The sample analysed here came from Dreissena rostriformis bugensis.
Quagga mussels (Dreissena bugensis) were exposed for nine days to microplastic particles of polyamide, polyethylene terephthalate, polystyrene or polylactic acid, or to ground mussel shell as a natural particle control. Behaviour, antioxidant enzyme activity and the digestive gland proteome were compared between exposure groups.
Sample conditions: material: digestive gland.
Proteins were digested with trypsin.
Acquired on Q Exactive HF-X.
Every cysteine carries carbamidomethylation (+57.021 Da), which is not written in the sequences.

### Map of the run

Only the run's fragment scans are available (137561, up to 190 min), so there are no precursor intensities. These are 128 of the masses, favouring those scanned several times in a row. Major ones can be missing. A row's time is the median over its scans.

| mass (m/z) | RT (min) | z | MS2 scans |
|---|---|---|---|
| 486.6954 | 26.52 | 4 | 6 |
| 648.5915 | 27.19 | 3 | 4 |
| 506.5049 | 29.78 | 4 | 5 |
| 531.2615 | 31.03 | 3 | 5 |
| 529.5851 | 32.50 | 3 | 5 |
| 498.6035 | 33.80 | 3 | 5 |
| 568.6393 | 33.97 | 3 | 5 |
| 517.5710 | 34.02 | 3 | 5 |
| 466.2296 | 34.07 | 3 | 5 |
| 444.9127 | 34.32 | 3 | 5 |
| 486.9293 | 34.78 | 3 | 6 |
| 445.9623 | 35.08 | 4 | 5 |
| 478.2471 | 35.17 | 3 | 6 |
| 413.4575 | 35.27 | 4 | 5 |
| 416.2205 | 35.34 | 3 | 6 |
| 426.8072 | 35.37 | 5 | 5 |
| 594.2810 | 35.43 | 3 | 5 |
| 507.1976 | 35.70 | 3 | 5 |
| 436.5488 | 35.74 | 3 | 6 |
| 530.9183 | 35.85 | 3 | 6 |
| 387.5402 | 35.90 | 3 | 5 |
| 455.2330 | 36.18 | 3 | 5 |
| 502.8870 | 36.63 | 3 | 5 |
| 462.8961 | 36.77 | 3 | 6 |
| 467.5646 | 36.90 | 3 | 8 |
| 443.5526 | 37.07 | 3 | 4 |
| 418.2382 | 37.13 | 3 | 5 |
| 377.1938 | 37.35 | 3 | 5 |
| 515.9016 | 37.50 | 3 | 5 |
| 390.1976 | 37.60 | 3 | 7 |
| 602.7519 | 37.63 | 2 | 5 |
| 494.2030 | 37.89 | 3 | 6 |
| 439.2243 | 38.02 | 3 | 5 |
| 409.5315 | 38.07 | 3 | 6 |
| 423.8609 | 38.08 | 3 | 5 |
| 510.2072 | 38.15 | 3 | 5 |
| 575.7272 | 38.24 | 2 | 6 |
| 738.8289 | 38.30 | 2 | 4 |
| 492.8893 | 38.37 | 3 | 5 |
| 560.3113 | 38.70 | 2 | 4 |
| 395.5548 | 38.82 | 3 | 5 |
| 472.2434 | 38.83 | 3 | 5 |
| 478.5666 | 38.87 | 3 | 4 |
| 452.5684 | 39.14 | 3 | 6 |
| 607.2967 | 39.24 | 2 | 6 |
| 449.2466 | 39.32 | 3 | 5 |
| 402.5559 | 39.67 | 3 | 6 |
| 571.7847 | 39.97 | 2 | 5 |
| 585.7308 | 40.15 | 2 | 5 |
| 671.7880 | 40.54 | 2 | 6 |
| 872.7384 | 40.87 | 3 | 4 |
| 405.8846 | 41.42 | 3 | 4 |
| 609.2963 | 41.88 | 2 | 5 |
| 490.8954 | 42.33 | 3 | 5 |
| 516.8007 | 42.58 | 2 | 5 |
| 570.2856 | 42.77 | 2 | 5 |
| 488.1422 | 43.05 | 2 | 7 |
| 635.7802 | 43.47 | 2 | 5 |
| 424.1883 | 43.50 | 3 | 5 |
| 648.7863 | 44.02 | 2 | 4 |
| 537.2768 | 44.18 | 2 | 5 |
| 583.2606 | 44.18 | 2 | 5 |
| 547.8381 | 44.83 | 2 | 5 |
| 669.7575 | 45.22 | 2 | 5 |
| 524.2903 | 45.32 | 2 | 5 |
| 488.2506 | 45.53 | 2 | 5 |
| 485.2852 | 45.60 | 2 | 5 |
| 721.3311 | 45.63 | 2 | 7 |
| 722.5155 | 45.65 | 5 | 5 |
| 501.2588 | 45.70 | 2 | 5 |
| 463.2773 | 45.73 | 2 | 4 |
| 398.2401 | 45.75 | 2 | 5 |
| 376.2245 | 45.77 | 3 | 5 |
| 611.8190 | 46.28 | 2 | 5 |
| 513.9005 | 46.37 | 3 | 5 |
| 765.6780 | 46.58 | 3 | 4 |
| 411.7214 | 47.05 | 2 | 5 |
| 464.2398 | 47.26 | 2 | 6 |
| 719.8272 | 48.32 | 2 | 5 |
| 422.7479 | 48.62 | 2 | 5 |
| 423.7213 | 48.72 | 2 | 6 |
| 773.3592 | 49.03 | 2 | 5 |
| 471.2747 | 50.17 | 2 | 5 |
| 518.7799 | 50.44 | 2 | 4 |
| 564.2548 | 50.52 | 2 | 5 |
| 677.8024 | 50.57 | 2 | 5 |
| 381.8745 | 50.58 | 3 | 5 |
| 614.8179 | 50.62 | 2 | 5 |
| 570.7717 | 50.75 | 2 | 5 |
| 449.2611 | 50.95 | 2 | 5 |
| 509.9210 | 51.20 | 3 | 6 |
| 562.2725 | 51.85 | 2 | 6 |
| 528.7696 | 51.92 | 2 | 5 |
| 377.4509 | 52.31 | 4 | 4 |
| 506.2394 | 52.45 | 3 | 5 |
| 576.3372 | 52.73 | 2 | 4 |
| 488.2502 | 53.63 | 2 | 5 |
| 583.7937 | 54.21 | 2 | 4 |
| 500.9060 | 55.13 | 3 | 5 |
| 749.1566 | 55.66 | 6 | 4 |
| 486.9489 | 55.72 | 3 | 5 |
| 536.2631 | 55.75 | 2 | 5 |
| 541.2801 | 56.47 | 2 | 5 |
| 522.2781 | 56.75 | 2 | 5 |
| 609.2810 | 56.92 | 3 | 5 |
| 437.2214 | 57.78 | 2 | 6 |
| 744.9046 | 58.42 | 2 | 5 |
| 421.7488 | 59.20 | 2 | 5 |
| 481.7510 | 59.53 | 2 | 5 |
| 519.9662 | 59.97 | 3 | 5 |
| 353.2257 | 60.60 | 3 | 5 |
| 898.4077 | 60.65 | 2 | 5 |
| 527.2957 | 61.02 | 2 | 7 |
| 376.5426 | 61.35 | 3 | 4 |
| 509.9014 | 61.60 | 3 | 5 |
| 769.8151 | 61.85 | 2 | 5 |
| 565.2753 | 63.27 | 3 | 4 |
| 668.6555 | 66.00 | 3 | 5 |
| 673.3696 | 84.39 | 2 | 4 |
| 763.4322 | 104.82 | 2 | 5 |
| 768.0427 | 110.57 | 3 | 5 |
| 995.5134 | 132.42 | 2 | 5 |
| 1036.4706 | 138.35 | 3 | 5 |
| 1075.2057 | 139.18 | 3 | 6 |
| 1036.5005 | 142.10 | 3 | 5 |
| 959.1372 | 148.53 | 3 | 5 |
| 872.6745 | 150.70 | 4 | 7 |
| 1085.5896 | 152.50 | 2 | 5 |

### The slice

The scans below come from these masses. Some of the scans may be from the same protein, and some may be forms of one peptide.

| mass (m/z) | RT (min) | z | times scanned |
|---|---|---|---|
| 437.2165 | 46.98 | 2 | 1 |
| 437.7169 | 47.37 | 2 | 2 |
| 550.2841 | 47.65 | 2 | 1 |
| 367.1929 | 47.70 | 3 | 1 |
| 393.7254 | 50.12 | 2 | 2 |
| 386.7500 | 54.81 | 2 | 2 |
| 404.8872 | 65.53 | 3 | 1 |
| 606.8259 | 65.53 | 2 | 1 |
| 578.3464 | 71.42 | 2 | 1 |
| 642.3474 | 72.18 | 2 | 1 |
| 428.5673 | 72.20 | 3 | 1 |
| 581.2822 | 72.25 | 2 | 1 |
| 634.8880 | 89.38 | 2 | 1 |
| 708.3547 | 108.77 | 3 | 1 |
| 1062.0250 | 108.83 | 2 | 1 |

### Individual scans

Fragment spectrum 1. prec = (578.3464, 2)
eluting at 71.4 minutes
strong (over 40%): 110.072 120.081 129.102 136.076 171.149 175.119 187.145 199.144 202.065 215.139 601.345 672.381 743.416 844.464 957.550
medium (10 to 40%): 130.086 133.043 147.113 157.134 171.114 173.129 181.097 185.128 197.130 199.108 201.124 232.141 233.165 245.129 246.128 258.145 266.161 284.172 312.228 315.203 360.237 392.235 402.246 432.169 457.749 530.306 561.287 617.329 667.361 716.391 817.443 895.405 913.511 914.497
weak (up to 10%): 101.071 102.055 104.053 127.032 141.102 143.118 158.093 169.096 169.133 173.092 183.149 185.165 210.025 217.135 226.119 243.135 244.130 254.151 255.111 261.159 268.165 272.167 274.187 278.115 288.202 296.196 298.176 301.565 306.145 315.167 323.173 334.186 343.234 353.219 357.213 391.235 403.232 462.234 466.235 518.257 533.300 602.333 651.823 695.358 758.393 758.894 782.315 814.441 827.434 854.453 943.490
Candidate: VVLTAAAQGIGR (prob. 0.99)
Peaks accounted for:
101.071: Imm-Q
158.093: y1-NH3
171.149: a2
175.119: y1
199.144: b2
226.119: TAA-H2O internal
232.141: y2
244.130: TAA internal
312.228: b3
315.167: TAAA internal
357.213: LTAA internal
402.246: y4
530.306: y5
601.345: y6
672.381: y7
743.416: y8
827.434: y9-NH3
844.464: y9
957.550: y10

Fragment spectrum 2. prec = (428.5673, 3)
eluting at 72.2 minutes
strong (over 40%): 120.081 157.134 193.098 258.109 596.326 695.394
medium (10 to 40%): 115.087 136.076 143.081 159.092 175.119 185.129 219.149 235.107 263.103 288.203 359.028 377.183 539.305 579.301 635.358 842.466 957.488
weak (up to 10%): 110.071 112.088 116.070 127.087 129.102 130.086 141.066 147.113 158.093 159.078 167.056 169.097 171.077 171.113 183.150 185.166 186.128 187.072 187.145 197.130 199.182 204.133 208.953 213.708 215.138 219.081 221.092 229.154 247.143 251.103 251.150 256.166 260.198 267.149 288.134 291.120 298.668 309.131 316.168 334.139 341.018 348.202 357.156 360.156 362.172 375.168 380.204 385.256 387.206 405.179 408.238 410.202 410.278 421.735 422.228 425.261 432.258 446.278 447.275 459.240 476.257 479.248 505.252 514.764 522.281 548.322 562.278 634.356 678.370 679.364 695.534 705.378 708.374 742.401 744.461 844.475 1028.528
Candidate: ALAADFVGNHIR (prob. 0.99)
Peaks accounted for:
110.071: Imm-H
112.088: Imm-R-NH3
115.087: AA-CO internal
120.081: Imm-F
143.081: AA internal
157.134: a2
158.093: y1-NH3
159.078: AD-CO internal
175.119: y1
185.129: b2
187.072: AD internal
219.149: FV-CO internal
235.107: DF-CO internal
247.143: FV internal
251.150: HI internal
256.166: b3
258.109: AAD internal
263.103: DF internal
288.203: y2
298.668: y5++
309.131: GNH internal
334.139: ADF internal
348.202: y6++
362.172: DFV internal
405.179: AADF internal
408.238: y3-NH3
421.735: y7++
425.261: y3
479.248: y8++
514.764: y9++
522.281: y4-NH3
539.305: y4
579.301: y5-NH3
596.326: y5
678.370: y6-NH3
695.394: y6
842.466: y7
957.488: y8
1028.528: y9

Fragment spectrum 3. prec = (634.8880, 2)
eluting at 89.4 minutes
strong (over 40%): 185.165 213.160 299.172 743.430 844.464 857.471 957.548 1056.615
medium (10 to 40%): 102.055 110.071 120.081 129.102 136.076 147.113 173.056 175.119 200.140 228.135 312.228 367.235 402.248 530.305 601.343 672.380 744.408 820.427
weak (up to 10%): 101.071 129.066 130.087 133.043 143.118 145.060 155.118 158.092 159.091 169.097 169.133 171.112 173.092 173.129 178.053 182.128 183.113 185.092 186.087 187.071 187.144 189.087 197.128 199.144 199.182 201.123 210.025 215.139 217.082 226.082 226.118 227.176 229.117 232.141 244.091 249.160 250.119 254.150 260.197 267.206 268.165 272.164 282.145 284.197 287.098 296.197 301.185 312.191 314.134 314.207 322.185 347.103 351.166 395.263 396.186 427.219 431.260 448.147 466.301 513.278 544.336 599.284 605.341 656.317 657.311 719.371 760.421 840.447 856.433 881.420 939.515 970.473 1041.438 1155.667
Against scan 1, this peptide measures about 113.08 Da heavier. The peaks in common include that scan's y1, y2, y4, y5, y6, y7, y9 and y10. Shifted by that mass: scan 1's b2 to 312.228 (b3 here).
Candidate: IVVLTAAAQGIGR (prob. 0.99)
Peaks accounted for:
101.071: Imm-Q
143.118: GI-CO internal
158.092: y1-NH3
171.112: GI internal
173.092: TA internal
175.119: y1
185.165: a2
186.087: QG internal
187.144: LT-CO internal
197.128: LT-H2O internal
199.144: VV internal
213.160: b2
215.139: LT internal
228.135: GIG internal
232.141: y2
296.197: VLT-H2O internal
299.172: QGI internal
312.228: b3
314.207: VLT internal
402.248: y4
513.278: y5-NH3
530.305: y5
601.343: y6
672.380: y7
844.464: y9
957.548: y10
1056.615: y11

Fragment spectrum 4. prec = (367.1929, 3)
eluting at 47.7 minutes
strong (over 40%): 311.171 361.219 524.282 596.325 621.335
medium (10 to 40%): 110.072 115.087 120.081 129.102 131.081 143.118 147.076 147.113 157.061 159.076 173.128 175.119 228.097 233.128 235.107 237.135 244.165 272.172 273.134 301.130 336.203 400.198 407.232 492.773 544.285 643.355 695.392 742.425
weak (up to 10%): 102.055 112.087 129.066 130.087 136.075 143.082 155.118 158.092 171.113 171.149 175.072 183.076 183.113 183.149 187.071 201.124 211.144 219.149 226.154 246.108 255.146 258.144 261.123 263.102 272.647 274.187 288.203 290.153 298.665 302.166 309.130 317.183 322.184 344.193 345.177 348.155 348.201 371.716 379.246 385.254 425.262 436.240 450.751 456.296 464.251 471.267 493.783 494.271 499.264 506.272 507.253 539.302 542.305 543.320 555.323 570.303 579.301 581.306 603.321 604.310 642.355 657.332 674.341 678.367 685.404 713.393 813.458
Against scan 2, this peptide measures about 184.12 Da lighter. Recurring here: scan 2's y1, y2, y3, y4, y5, y5++, y6 and y6++.
Candidate: AADFVGNHIR (prob. 0.98)
Peaks accounted for:
110.072: Imm-H
112.087: Imm-R-NH3
115.087: a2
120.081: Imm-F
143.082: b2
158.092: y1-NH3
175.119: y1
288.203: y2
290.153: y5-NH3++
298.665: y5++
348.201: y6++
425.262: y3
539.302: y4
579.301: y5-NH3
596.325: y5
678.367: y6-NH3
695.392: y6

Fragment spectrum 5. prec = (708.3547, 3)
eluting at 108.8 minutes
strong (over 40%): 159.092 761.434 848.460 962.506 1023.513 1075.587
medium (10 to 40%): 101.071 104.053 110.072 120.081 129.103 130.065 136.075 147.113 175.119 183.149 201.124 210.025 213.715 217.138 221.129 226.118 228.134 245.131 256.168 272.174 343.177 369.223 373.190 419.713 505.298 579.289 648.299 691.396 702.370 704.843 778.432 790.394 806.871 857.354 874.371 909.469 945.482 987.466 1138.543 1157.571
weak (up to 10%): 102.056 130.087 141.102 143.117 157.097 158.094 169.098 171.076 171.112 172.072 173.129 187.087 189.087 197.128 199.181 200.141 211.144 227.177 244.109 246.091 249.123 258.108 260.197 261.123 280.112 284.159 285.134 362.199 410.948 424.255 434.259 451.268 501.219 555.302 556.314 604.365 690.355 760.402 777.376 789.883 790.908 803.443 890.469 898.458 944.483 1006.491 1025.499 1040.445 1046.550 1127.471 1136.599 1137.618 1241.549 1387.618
Candidate: M(ox)ITHNSGNIINMSSVASSIK isolated at M+3 (prob. 0.60); or MITH(ox)NSGNIINMSSVASSIK isolated at M+3 (prob. 0.25); or M(ox)ITHN(deam)SGNIINMSSVASSIK isolated at M+2 (prob. 0.05); or M(ox)ITHNSGN(deam)IINMSSVASSIK isolated at M+2 (prob. 0.05)
Peaks accounted for (top candidate):
104.053: Imm-M
110.072: Imm-H
129.103: y1-H2O
130.087: y1-NH3
147.113: y1
197.128: b2-CH4SO
260.197: y2
261.123: b2
434.259: y4
505.298: y5
604.365: y6
691.396: y7
702.370: y14-NH3++
778.432: y8
909.469: y9
987.466: b19++
1006.491: y10-NH3
1023.513: y10
1136.599: y11

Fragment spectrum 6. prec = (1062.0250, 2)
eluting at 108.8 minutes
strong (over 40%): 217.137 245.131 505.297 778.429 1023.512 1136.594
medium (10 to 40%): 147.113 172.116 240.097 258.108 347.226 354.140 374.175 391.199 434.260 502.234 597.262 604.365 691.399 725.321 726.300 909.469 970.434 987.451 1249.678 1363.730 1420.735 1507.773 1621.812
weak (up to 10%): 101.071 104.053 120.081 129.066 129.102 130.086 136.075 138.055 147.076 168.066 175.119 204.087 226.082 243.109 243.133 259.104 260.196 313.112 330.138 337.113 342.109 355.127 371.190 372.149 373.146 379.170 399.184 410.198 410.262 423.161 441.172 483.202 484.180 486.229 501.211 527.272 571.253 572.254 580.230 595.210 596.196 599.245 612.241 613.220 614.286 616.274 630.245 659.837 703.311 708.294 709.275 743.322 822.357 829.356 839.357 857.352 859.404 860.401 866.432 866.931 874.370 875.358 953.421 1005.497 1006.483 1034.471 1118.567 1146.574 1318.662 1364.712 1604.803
Candidate: M(ox)ITHNSGNIINMSSVASSIK isolated at M+3 (prob. 0.60); or MITH(ox)NSGNIINMSSVASSIK isolated at M+3 (prob. 0.35); or M(ox)ITHN(deam)SGNIINMSSVASSIK isolated at M+2 (prob. 0.05)
Peaks accounted for (top candidate):
104.053: Imm-M
129.102: y1-H2O
130.086: y1-NH3
147.113: y1
259.104: NSG internal
260.196: y2
347.226: y3
373.146: NSGN internal
434.260: y4
505.297: y5
604.365: y6
691.399: y7
778.429: y8
909.469: y9
1005.497: y10-H2O
1006.483: y10-NH3
1023.512: y10
1136.594: y11
1249.678: y12
1363.730: y13
1420.735: y14
1507.773: y15
1604.803: y16-NH3
1621.812: y16

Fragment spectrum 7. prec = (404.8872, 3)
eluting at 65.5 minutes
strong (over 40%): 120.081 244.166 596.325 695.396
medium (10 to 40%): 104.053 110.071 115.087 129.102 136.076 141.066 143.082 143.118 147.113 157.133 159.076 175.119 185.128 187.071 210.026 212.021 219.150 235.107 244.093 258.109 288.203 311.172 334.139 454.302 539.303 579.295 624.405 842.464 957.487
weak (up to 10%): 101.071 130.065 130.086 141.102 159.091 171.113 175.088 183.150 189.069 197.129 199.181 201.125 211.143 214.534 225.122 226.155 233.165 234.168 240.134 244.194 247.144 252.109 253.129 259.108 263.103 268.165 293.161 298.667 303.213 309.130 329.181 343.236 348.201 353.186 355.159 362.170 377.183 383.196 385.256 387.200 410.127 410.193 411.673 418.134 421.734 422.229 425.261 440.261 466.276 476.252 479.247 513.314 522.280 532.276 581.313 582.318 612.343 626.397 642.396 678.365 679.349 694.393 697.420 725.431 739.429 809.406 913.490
Relative to scan 2, the neutral mass is about 71.04 Da lighter. Shared peaks include scan 2's y5, y5++, y6, y6++, y7, y7++, y8 and y8++. Shifted by that mass: scan 2's b3 to 185.128 (b2 here).
Candidate: LAADFVGNHIR (prob. 0.99)
Peaks accounted for:
110.071: Imm-H
115.087: AA-CO internal
120.081: Imm-F
143.082: AA internal
157.133: a2
159.076: AD-CO internal
175.119: y1
185.128: b2
187.071: AD internal
219.150: FV-CO internal
235.107: DF-CO internal
247.144: FV internal
252.109: NH internal
258.109: AAD internal
263.103: DF internal
288.203: y2
298.667: y5++
309.130: GNH internal
334.139: ADF internal
348.201: y6++
353.186: b4-H2O
362.170: DFV internal
421.734: y7++
425.261: y3
479.247: y8++
522.280: y4-NH3
539.303: y4
579.295: y5-NH3
596.325: y5
678.365: y6-NH3
695.396: y6
842.464: y7
957.487: y8

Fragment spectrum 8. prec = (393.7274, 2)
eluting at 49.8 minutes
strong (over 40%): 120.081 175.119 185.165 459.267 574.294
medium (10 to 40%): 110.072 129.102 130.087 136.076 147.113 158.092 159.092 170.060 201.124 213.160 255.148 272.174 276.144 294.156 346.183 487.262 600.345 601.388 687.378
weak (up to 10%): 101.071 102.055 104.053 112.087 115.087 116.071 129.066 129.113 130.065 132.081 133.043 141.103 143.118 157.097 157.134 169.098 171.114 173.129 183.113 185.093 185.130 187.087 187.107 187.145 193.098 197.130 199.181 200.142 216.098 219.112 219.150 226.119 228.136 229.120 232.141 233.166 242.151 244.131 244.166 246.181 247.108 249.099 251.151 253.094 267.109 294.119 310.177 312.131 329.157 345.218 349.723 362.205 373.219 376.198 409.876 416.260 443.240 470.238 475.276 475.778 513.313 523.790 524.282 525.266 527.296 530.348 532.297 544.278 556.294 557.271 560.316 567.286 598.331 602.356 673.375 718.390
Candidate: VLDINGR (prob. 0.99)
Peaks accounted for:
112.087: Imm-R-NH3
129.113: Imm-R
158.092: y1-NH3
175.119: y1
185.165: a2
213.160: b2
232.141: y2
310.177: b3-H2O
329.157: y3-NH3
346.183: y3
459.267: y4
557.271: y5-NH3
574.294: y5
687.378: y6

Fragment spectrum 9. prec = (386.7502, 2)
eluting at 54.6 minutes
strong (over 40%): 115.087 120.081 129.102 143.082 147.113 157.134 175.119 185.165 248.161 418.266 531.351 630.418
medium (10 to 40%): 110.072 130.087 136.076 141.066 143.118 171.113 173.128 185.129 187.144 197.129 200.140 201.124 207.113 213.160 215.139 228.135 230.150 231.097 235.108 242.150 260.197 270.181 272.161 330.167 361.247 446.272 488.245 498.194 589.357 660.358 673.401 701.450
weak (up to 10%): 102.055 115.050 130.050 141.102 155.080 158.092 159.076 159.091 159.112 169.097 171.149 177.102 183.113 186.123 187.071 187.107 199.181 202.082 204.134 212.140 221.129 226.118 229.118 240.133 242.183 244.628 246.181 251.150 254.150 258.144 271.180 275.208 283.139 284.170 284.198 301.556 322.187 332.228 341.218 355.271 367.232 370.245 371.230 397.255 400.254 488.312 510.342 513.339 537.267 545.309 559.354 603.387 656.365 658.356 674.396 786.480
Candidate: AAVIGLTK (prob. 0.98)
Peaks accounted for:
115.087: a2
129.102: y1-H2O
130.087: y1-NH3
143.082: b2
147.113: y1
201.124: y4-NH3++
230.150: y2-H2O
242.150: b3
248.161: y2
254.150: GLT-H2O internal
270.181: VIG internal
272.161: GLT internal
284.198: AVI internal
341.218: AVIG internal
361.247: y3
400.254: y4-H2O
418.266: y4
513.339: y5-H2O
531.351: y5
630.418: y6
701.450: y7

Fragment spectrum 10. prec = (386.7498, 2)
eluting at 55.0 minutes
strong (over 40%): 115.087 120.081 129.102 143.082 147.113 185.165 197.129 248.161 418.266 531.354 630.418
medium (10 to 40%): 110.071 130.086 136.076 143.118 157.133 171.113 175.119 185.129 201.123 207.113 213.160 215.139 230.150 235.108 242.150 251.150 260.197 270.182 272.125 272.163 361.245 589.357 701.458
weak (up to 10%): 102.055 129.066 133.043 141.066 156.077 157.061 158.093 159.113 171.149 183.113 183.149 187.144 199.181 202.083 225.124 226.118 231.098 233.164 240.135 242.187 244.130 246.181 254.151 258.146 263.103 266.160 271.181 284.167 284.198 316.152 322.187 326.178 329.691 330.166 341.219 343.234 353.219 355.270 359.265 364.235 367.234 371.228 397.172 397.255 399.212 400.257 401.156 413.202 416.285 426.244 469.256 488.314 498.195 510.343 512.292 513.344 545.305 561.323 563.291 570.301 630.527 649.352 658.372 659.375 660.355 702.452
Same precursor as scan 9 and at about the same time. Shared peaks include scan 9's b3, y1, y2, y3, y4, y5, y6 and y7.
Candidate: AAVIGLTK (prob. 0.98)
Peaks accounted for:
115.087: a2
129.102: y1-H2O
130.086: y1-NH3
143.082: b2
143.118: AV-CO internal
147.113: y1
171.113: AV internal
185.165: VI-CO internal
187.144: LT-CO internal
197.129: LT-H2O internal
201.123: y4-NH3++
213.160: VI internal
215.139: LT internal
230.150: y2-H2O
242.150: b3
248.161: y2
270.182: VIG internal
284.198: AVI internal
341.219: AVIG internal
343.234: y3-H2O
361.245: y3
400.257: y4-H2O
418.266: y4
513.344: y5-H2O
531.354: y5
630.418: y6
701.458: y7

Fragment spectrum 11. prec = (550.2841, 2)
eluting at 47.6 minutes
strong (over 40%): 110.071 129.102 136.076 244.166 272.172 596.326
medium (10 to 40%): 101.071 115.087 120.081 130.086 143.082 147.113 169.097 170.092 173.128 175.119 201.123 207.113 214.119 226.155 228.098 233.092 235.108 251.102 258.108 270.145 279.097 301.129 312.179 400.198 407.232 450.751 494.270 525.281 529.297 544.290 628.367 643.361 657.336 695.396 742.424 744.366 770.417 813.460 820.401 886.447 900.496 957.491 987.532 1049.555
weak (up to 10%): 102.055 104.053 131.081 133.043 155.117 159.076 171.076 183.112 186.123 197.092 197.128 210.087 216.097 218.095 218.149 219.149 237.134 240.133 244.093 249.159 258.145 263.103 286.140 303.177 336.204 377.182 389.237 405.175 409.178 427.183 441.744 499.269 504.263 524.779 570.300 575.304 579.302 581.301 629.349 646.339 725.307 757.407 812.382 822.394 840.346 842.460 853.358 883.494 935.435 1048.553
Same neutral mass as scan 4, at another charge and at about the same time. Recurring here: scan 4's b2, y1, y5 and y6.
Candidate: AADFVGNHIR (prob. 0.85)
Peaks accounted for:
110.071: Imm-H
115.087: a2
120.081: Imm-F
143.082: b2
175.119: y1
258.108: b3
377.182: a4
405.175: b4
579.302: y5-NH3
596.326: y5
695.396: y6
842.460: y7
957.491: y8

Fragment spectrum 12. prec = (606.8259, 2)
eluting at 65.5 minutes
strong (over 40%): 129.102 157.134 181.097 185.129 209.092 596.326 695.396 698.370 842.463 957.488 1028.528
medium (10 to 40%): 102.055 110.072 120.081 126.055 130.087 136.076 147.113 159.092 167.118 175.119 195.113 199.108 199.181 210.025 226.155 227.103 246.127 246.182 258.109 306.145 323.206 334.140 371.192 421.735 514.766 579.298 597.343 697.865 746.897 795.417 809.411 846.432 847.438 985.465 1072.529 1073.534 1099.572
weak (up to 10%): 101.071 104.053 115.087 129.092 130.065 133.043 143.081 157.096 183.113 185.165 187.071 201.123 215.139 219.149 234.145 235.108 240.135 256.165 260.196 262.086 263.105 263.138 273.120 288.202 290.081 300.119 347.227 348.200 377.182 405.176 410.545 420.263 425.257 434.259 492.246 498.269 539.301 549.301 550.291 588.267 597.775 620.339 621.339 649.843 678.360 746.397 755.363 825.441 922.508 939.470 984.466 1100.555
The same neutral mass as scan 7, in a different charge state and at about the same time. The peaks in common include scan 7's y3, y4, y5, y6, y6++, y7, y7++ and y8.
Candidate: LAADFVGNHIR (prob. 0.99)
Peaks accounted for:
110.072: Imm-H
120.081: Imm-F
157.134: a2
167.118: b2-H2O
175.119: y1
185.129: b2
256.165: b3
258.109: AAD internal
288.202: y2
334.140: ADF internal
348.200: y6++
371.192: b4
405.176: AADF internal
421.735: y7++
425.257: y3
514.766: y9++
539.301: y4
550.291: y10++
579.298: y5-NH3
596.326: y5
695.396: y6
825.441: y7-NH3
842.463: y7
939.470: y8-H2O
957.488: y8
1028.528: y9
1099.572: y10

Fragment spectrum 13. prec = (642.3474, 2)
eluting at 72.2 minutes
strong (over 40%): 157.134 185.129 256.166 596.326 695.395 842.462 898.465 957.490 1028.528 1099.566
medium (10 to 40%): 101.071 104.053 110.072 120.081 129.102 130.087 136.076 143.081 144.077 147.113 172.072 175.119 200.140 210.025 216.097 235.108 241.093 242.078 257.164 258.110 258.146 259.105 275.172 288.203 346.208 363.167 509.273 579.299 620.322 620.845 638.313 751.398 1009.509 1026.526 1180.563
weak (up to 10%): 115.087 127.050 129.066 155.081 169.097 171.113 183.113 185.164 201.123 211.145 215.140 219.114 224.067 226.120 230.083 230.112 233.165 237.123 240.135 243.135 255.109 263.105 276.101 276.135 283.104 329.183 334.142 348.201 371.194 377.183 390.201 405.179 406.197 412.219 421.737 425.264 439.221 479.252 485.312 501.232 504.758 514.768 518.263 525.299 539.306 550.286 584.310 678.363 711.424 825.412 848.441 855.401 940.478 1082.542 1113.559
Same neutral mass as scan 2, in a different charge state and at about the same time. The peaks in common include that scan's y6, y6++, y7, y7++, y8, y8++, y9 and y9++.
Candidate: ALAADFVGNHIR (prob. 0.99)
Peaks accounted for:
110.072: Imm-H
115.087: AA-CO internal
120.081: Imm-F
143.081: AA internal
144.077: GN-CO internal
157.134: a2
172.072: GN internal
175.119: y1
185.129: b2
235.108: DF-CO internal
256.166: b3
258.110: AAD internal
263.105: DF internal
288.203: y2
334.142: ADF internal
348.201: y6++
371.194: LAAD internal
405.179: AADF internal
421.737: y7++
425.264: y3
479.252: y8++
514.768: y9++
539.306: y4
550.286: y10++
579.299: y5-NH3
596.326: y5
678.363: y6-NH3
695.395: y6
842.462: y7
957.490: y8
1028.528: y9
1082.542: y10-NH3
1099.566: y10

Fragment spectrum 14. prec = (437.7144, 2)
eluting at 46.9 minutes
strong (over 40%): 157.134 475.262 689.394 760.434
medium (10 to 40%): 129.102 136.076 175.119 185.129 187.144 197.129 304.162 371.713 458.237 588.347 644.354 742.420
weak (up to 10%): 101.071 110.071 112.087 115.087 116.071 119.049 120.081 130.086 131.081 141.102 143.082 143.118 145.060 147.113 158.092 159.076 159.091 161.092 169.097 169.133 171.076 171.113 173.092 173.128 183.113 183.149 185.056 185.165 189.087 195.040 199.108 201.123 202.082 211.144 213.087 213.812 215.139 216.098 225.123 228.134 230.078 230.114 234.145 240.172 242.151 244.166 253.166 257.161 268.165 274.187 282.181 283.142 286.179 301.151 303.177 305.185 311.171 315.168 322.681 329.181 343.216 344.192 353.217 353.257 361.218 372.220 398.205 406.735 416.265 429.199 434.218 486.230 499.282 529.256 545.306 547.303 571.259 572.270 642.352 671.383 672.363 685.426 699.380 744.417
Candidate: DNPIMQR isolated at M+1 (prob. 0.70)
Peaks accounted for:
101.071: Imm-Q
112.087: Imm-R-NH3
158.092: y1-NH3
175.119: y1
202.082: a2
230.078: b2
303.177: y2
322.681: y5++
434.218: y3
547.303: y4
571.259: b5
644.354: y5

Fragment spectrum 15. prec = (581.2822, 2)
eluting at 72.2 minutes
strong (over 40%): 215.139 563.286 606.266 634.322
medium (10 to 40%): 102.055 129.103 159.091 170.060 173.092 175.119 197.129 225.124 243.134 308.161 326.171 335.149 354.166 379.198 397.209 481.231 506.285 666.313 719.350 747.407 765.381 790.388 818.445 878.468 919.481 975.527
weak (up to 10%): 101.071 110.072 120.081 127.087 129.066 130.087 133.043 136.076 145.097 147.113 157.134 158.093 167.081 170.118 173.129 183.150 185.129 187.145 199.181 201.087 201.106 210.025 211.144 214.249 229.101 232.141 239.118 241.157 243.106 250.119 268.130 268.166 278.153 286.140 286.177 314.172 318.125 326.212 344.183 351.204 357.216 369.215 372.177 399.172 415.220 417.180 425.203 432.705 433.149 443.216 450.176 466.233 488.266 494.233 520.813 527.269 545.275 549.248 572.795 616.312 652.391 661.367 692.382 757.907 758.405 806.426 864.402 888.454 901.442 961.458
Candidate: ELEALGVDCR (prob. 0.99)
Peaks accounted for:
102.055: a1
133.043: Imm-C(cam)
158.093: y1-NH3
175.119: y1
215.139: a2
225.124: b2-H2O
243.134: b2
314.172: LEA internal
318.125: y2-NH3
335.149: y2
344.183: a3
354.166: b3-H2O
372.177: b3
425.203: b4-H2O
433.149: y3-NH3
443.216: b4
450.176: y3
549.248: y4
606.266: y5
719.350: y6
790.388: y7
Another precursor seems to contribute: EITALAPSTMK [z=2] - y1 147.113, y2 278.153, y3 379.198, b4 415.220, y4 466.233, y5 563.286, y6 634.322, y7 747.407, y8 818.445

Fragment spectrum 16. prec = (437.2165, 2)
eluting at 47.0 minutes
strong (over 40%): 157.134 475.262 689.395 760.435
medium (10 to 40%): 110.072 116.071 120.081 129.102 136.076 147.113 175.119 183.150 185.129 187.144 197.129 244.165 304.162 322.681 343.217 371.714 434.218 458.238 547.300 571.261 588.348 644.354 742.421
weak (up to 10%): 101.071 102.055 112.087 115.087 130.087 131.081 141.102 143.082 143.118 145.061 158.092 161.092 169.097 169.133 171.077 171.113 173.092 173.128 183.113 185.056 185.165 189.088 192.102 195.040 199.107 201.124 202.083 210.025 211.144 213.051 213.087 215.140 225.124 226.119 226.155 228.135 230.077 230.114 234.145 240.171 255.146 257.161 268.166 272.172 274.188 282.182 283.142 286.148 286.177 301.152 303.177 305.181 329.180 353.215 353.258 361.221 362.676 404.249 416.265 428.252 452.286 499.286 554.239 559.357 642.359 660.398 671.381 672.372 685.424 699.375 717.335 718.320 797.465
Candidate: DNPIMQR (prob. 0.80)
Peaks accounted for:
101.071: Imm-Q
112.087: Imm-R-NH3
158.092: y1-NH3
175.119: y1
202.083: a2
213.051: b2-NH3
230.077: b2
286.148: y2-NH3
303.177: y2
322.681: y5++
434.218: y3
547.300: y4
644.354: y5

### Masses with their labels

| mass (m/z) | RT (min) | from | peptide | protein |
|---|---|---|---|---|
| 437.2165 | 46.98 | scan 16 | DNPIMQR (uncertain) | Ceroid-lipofuscinosis neuronal protein 6 (A0A9D4MGJ2), if the peptide is right |
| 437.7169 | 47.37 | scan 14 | DNPIMQR isolated at M+1 (uncertain) | Ceroid-lipofuscinosis neuronal protein 6 (A0A9D4MGJ2), if the peptide is right |
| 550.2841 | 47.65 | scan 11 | AADFVGNHIR | Dehydrogenase/reductase SDR family member 6 (A0A9D4CWX6) |
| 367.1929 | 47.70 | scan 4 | AADFVGNHIR | Dehydrogenase/reductase SDR family member 6 (A0A9D4CWX6) |
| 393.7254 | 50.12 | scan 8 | VLDINGR | Ceroid-lipofuscinosis neuronal protein 6 (A0A9D4MGJ2) |
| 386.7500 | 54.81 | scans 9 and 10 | AAVIGLTK | Dehydrogenase/reductase SDR family member 6 (A0A9D4CWX6) |
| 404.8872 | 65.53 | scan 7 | LAADFVGNHIR | Dehydrogenase/reductase SDR family member 6 (A0A9D4CWX6) |
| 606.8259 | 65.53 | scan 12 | LAADFVGNHIR | Dehydrogenase/reductase SDR family member 6 (A0A9D4CWX6) |
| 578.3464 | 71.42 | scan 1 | VVLTAAAQGIGR | Dehydrogenase/reductase SDR family member 6 (A0A9D4CWX6) |
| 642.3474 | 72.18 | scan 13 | ALAADFVGNHIR | Dehydrogenase/reductase SDR family member 6 (A0A9D4CWX6) |
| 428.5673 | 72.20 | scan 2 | ALAADFVGNHIR | Dehydrogenase/reductase SDR family member 6 (A0A9D4CWX6) |
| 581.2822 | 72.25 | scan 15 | ELEALGVDCR | Dehydrogenase/reductase SDR family member 6 (A0A9D4CWX6) |
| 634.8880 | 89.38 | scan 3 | IVVLTAAAQGIGR | Dehydrogenase/reductase SDR family member 6 (A0A9D4CWX6) |
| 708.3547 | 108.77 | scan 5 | M(ox)ITHNSGNIINMSSVASSIK isolated at M+3 (modification uncertain) | Dehydrogenase/reductase SDR family member 6 (A0A9D4CWX6) |
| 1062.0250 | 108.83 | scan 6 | M(ox)ITHNSGNIINMSSVASSIK isolated at M+3 (modification uncertain) | Dehydrogenase/reductase SDR family member 6 (A0A9D4CWX6) |

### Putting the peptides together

- Scans 1, 2, 3, 4, 5, 6, 7, 9, 10, 11, 12, 13 and 15: 8 peptides of Dehydrogenase/reductase SDR family member 6 (DPMN_040929, A0A9D4CWX6, Dreissena polymorpha). These scans cover residues 8-20, 45-54, 119-138 and 151-170 of its 244 residues.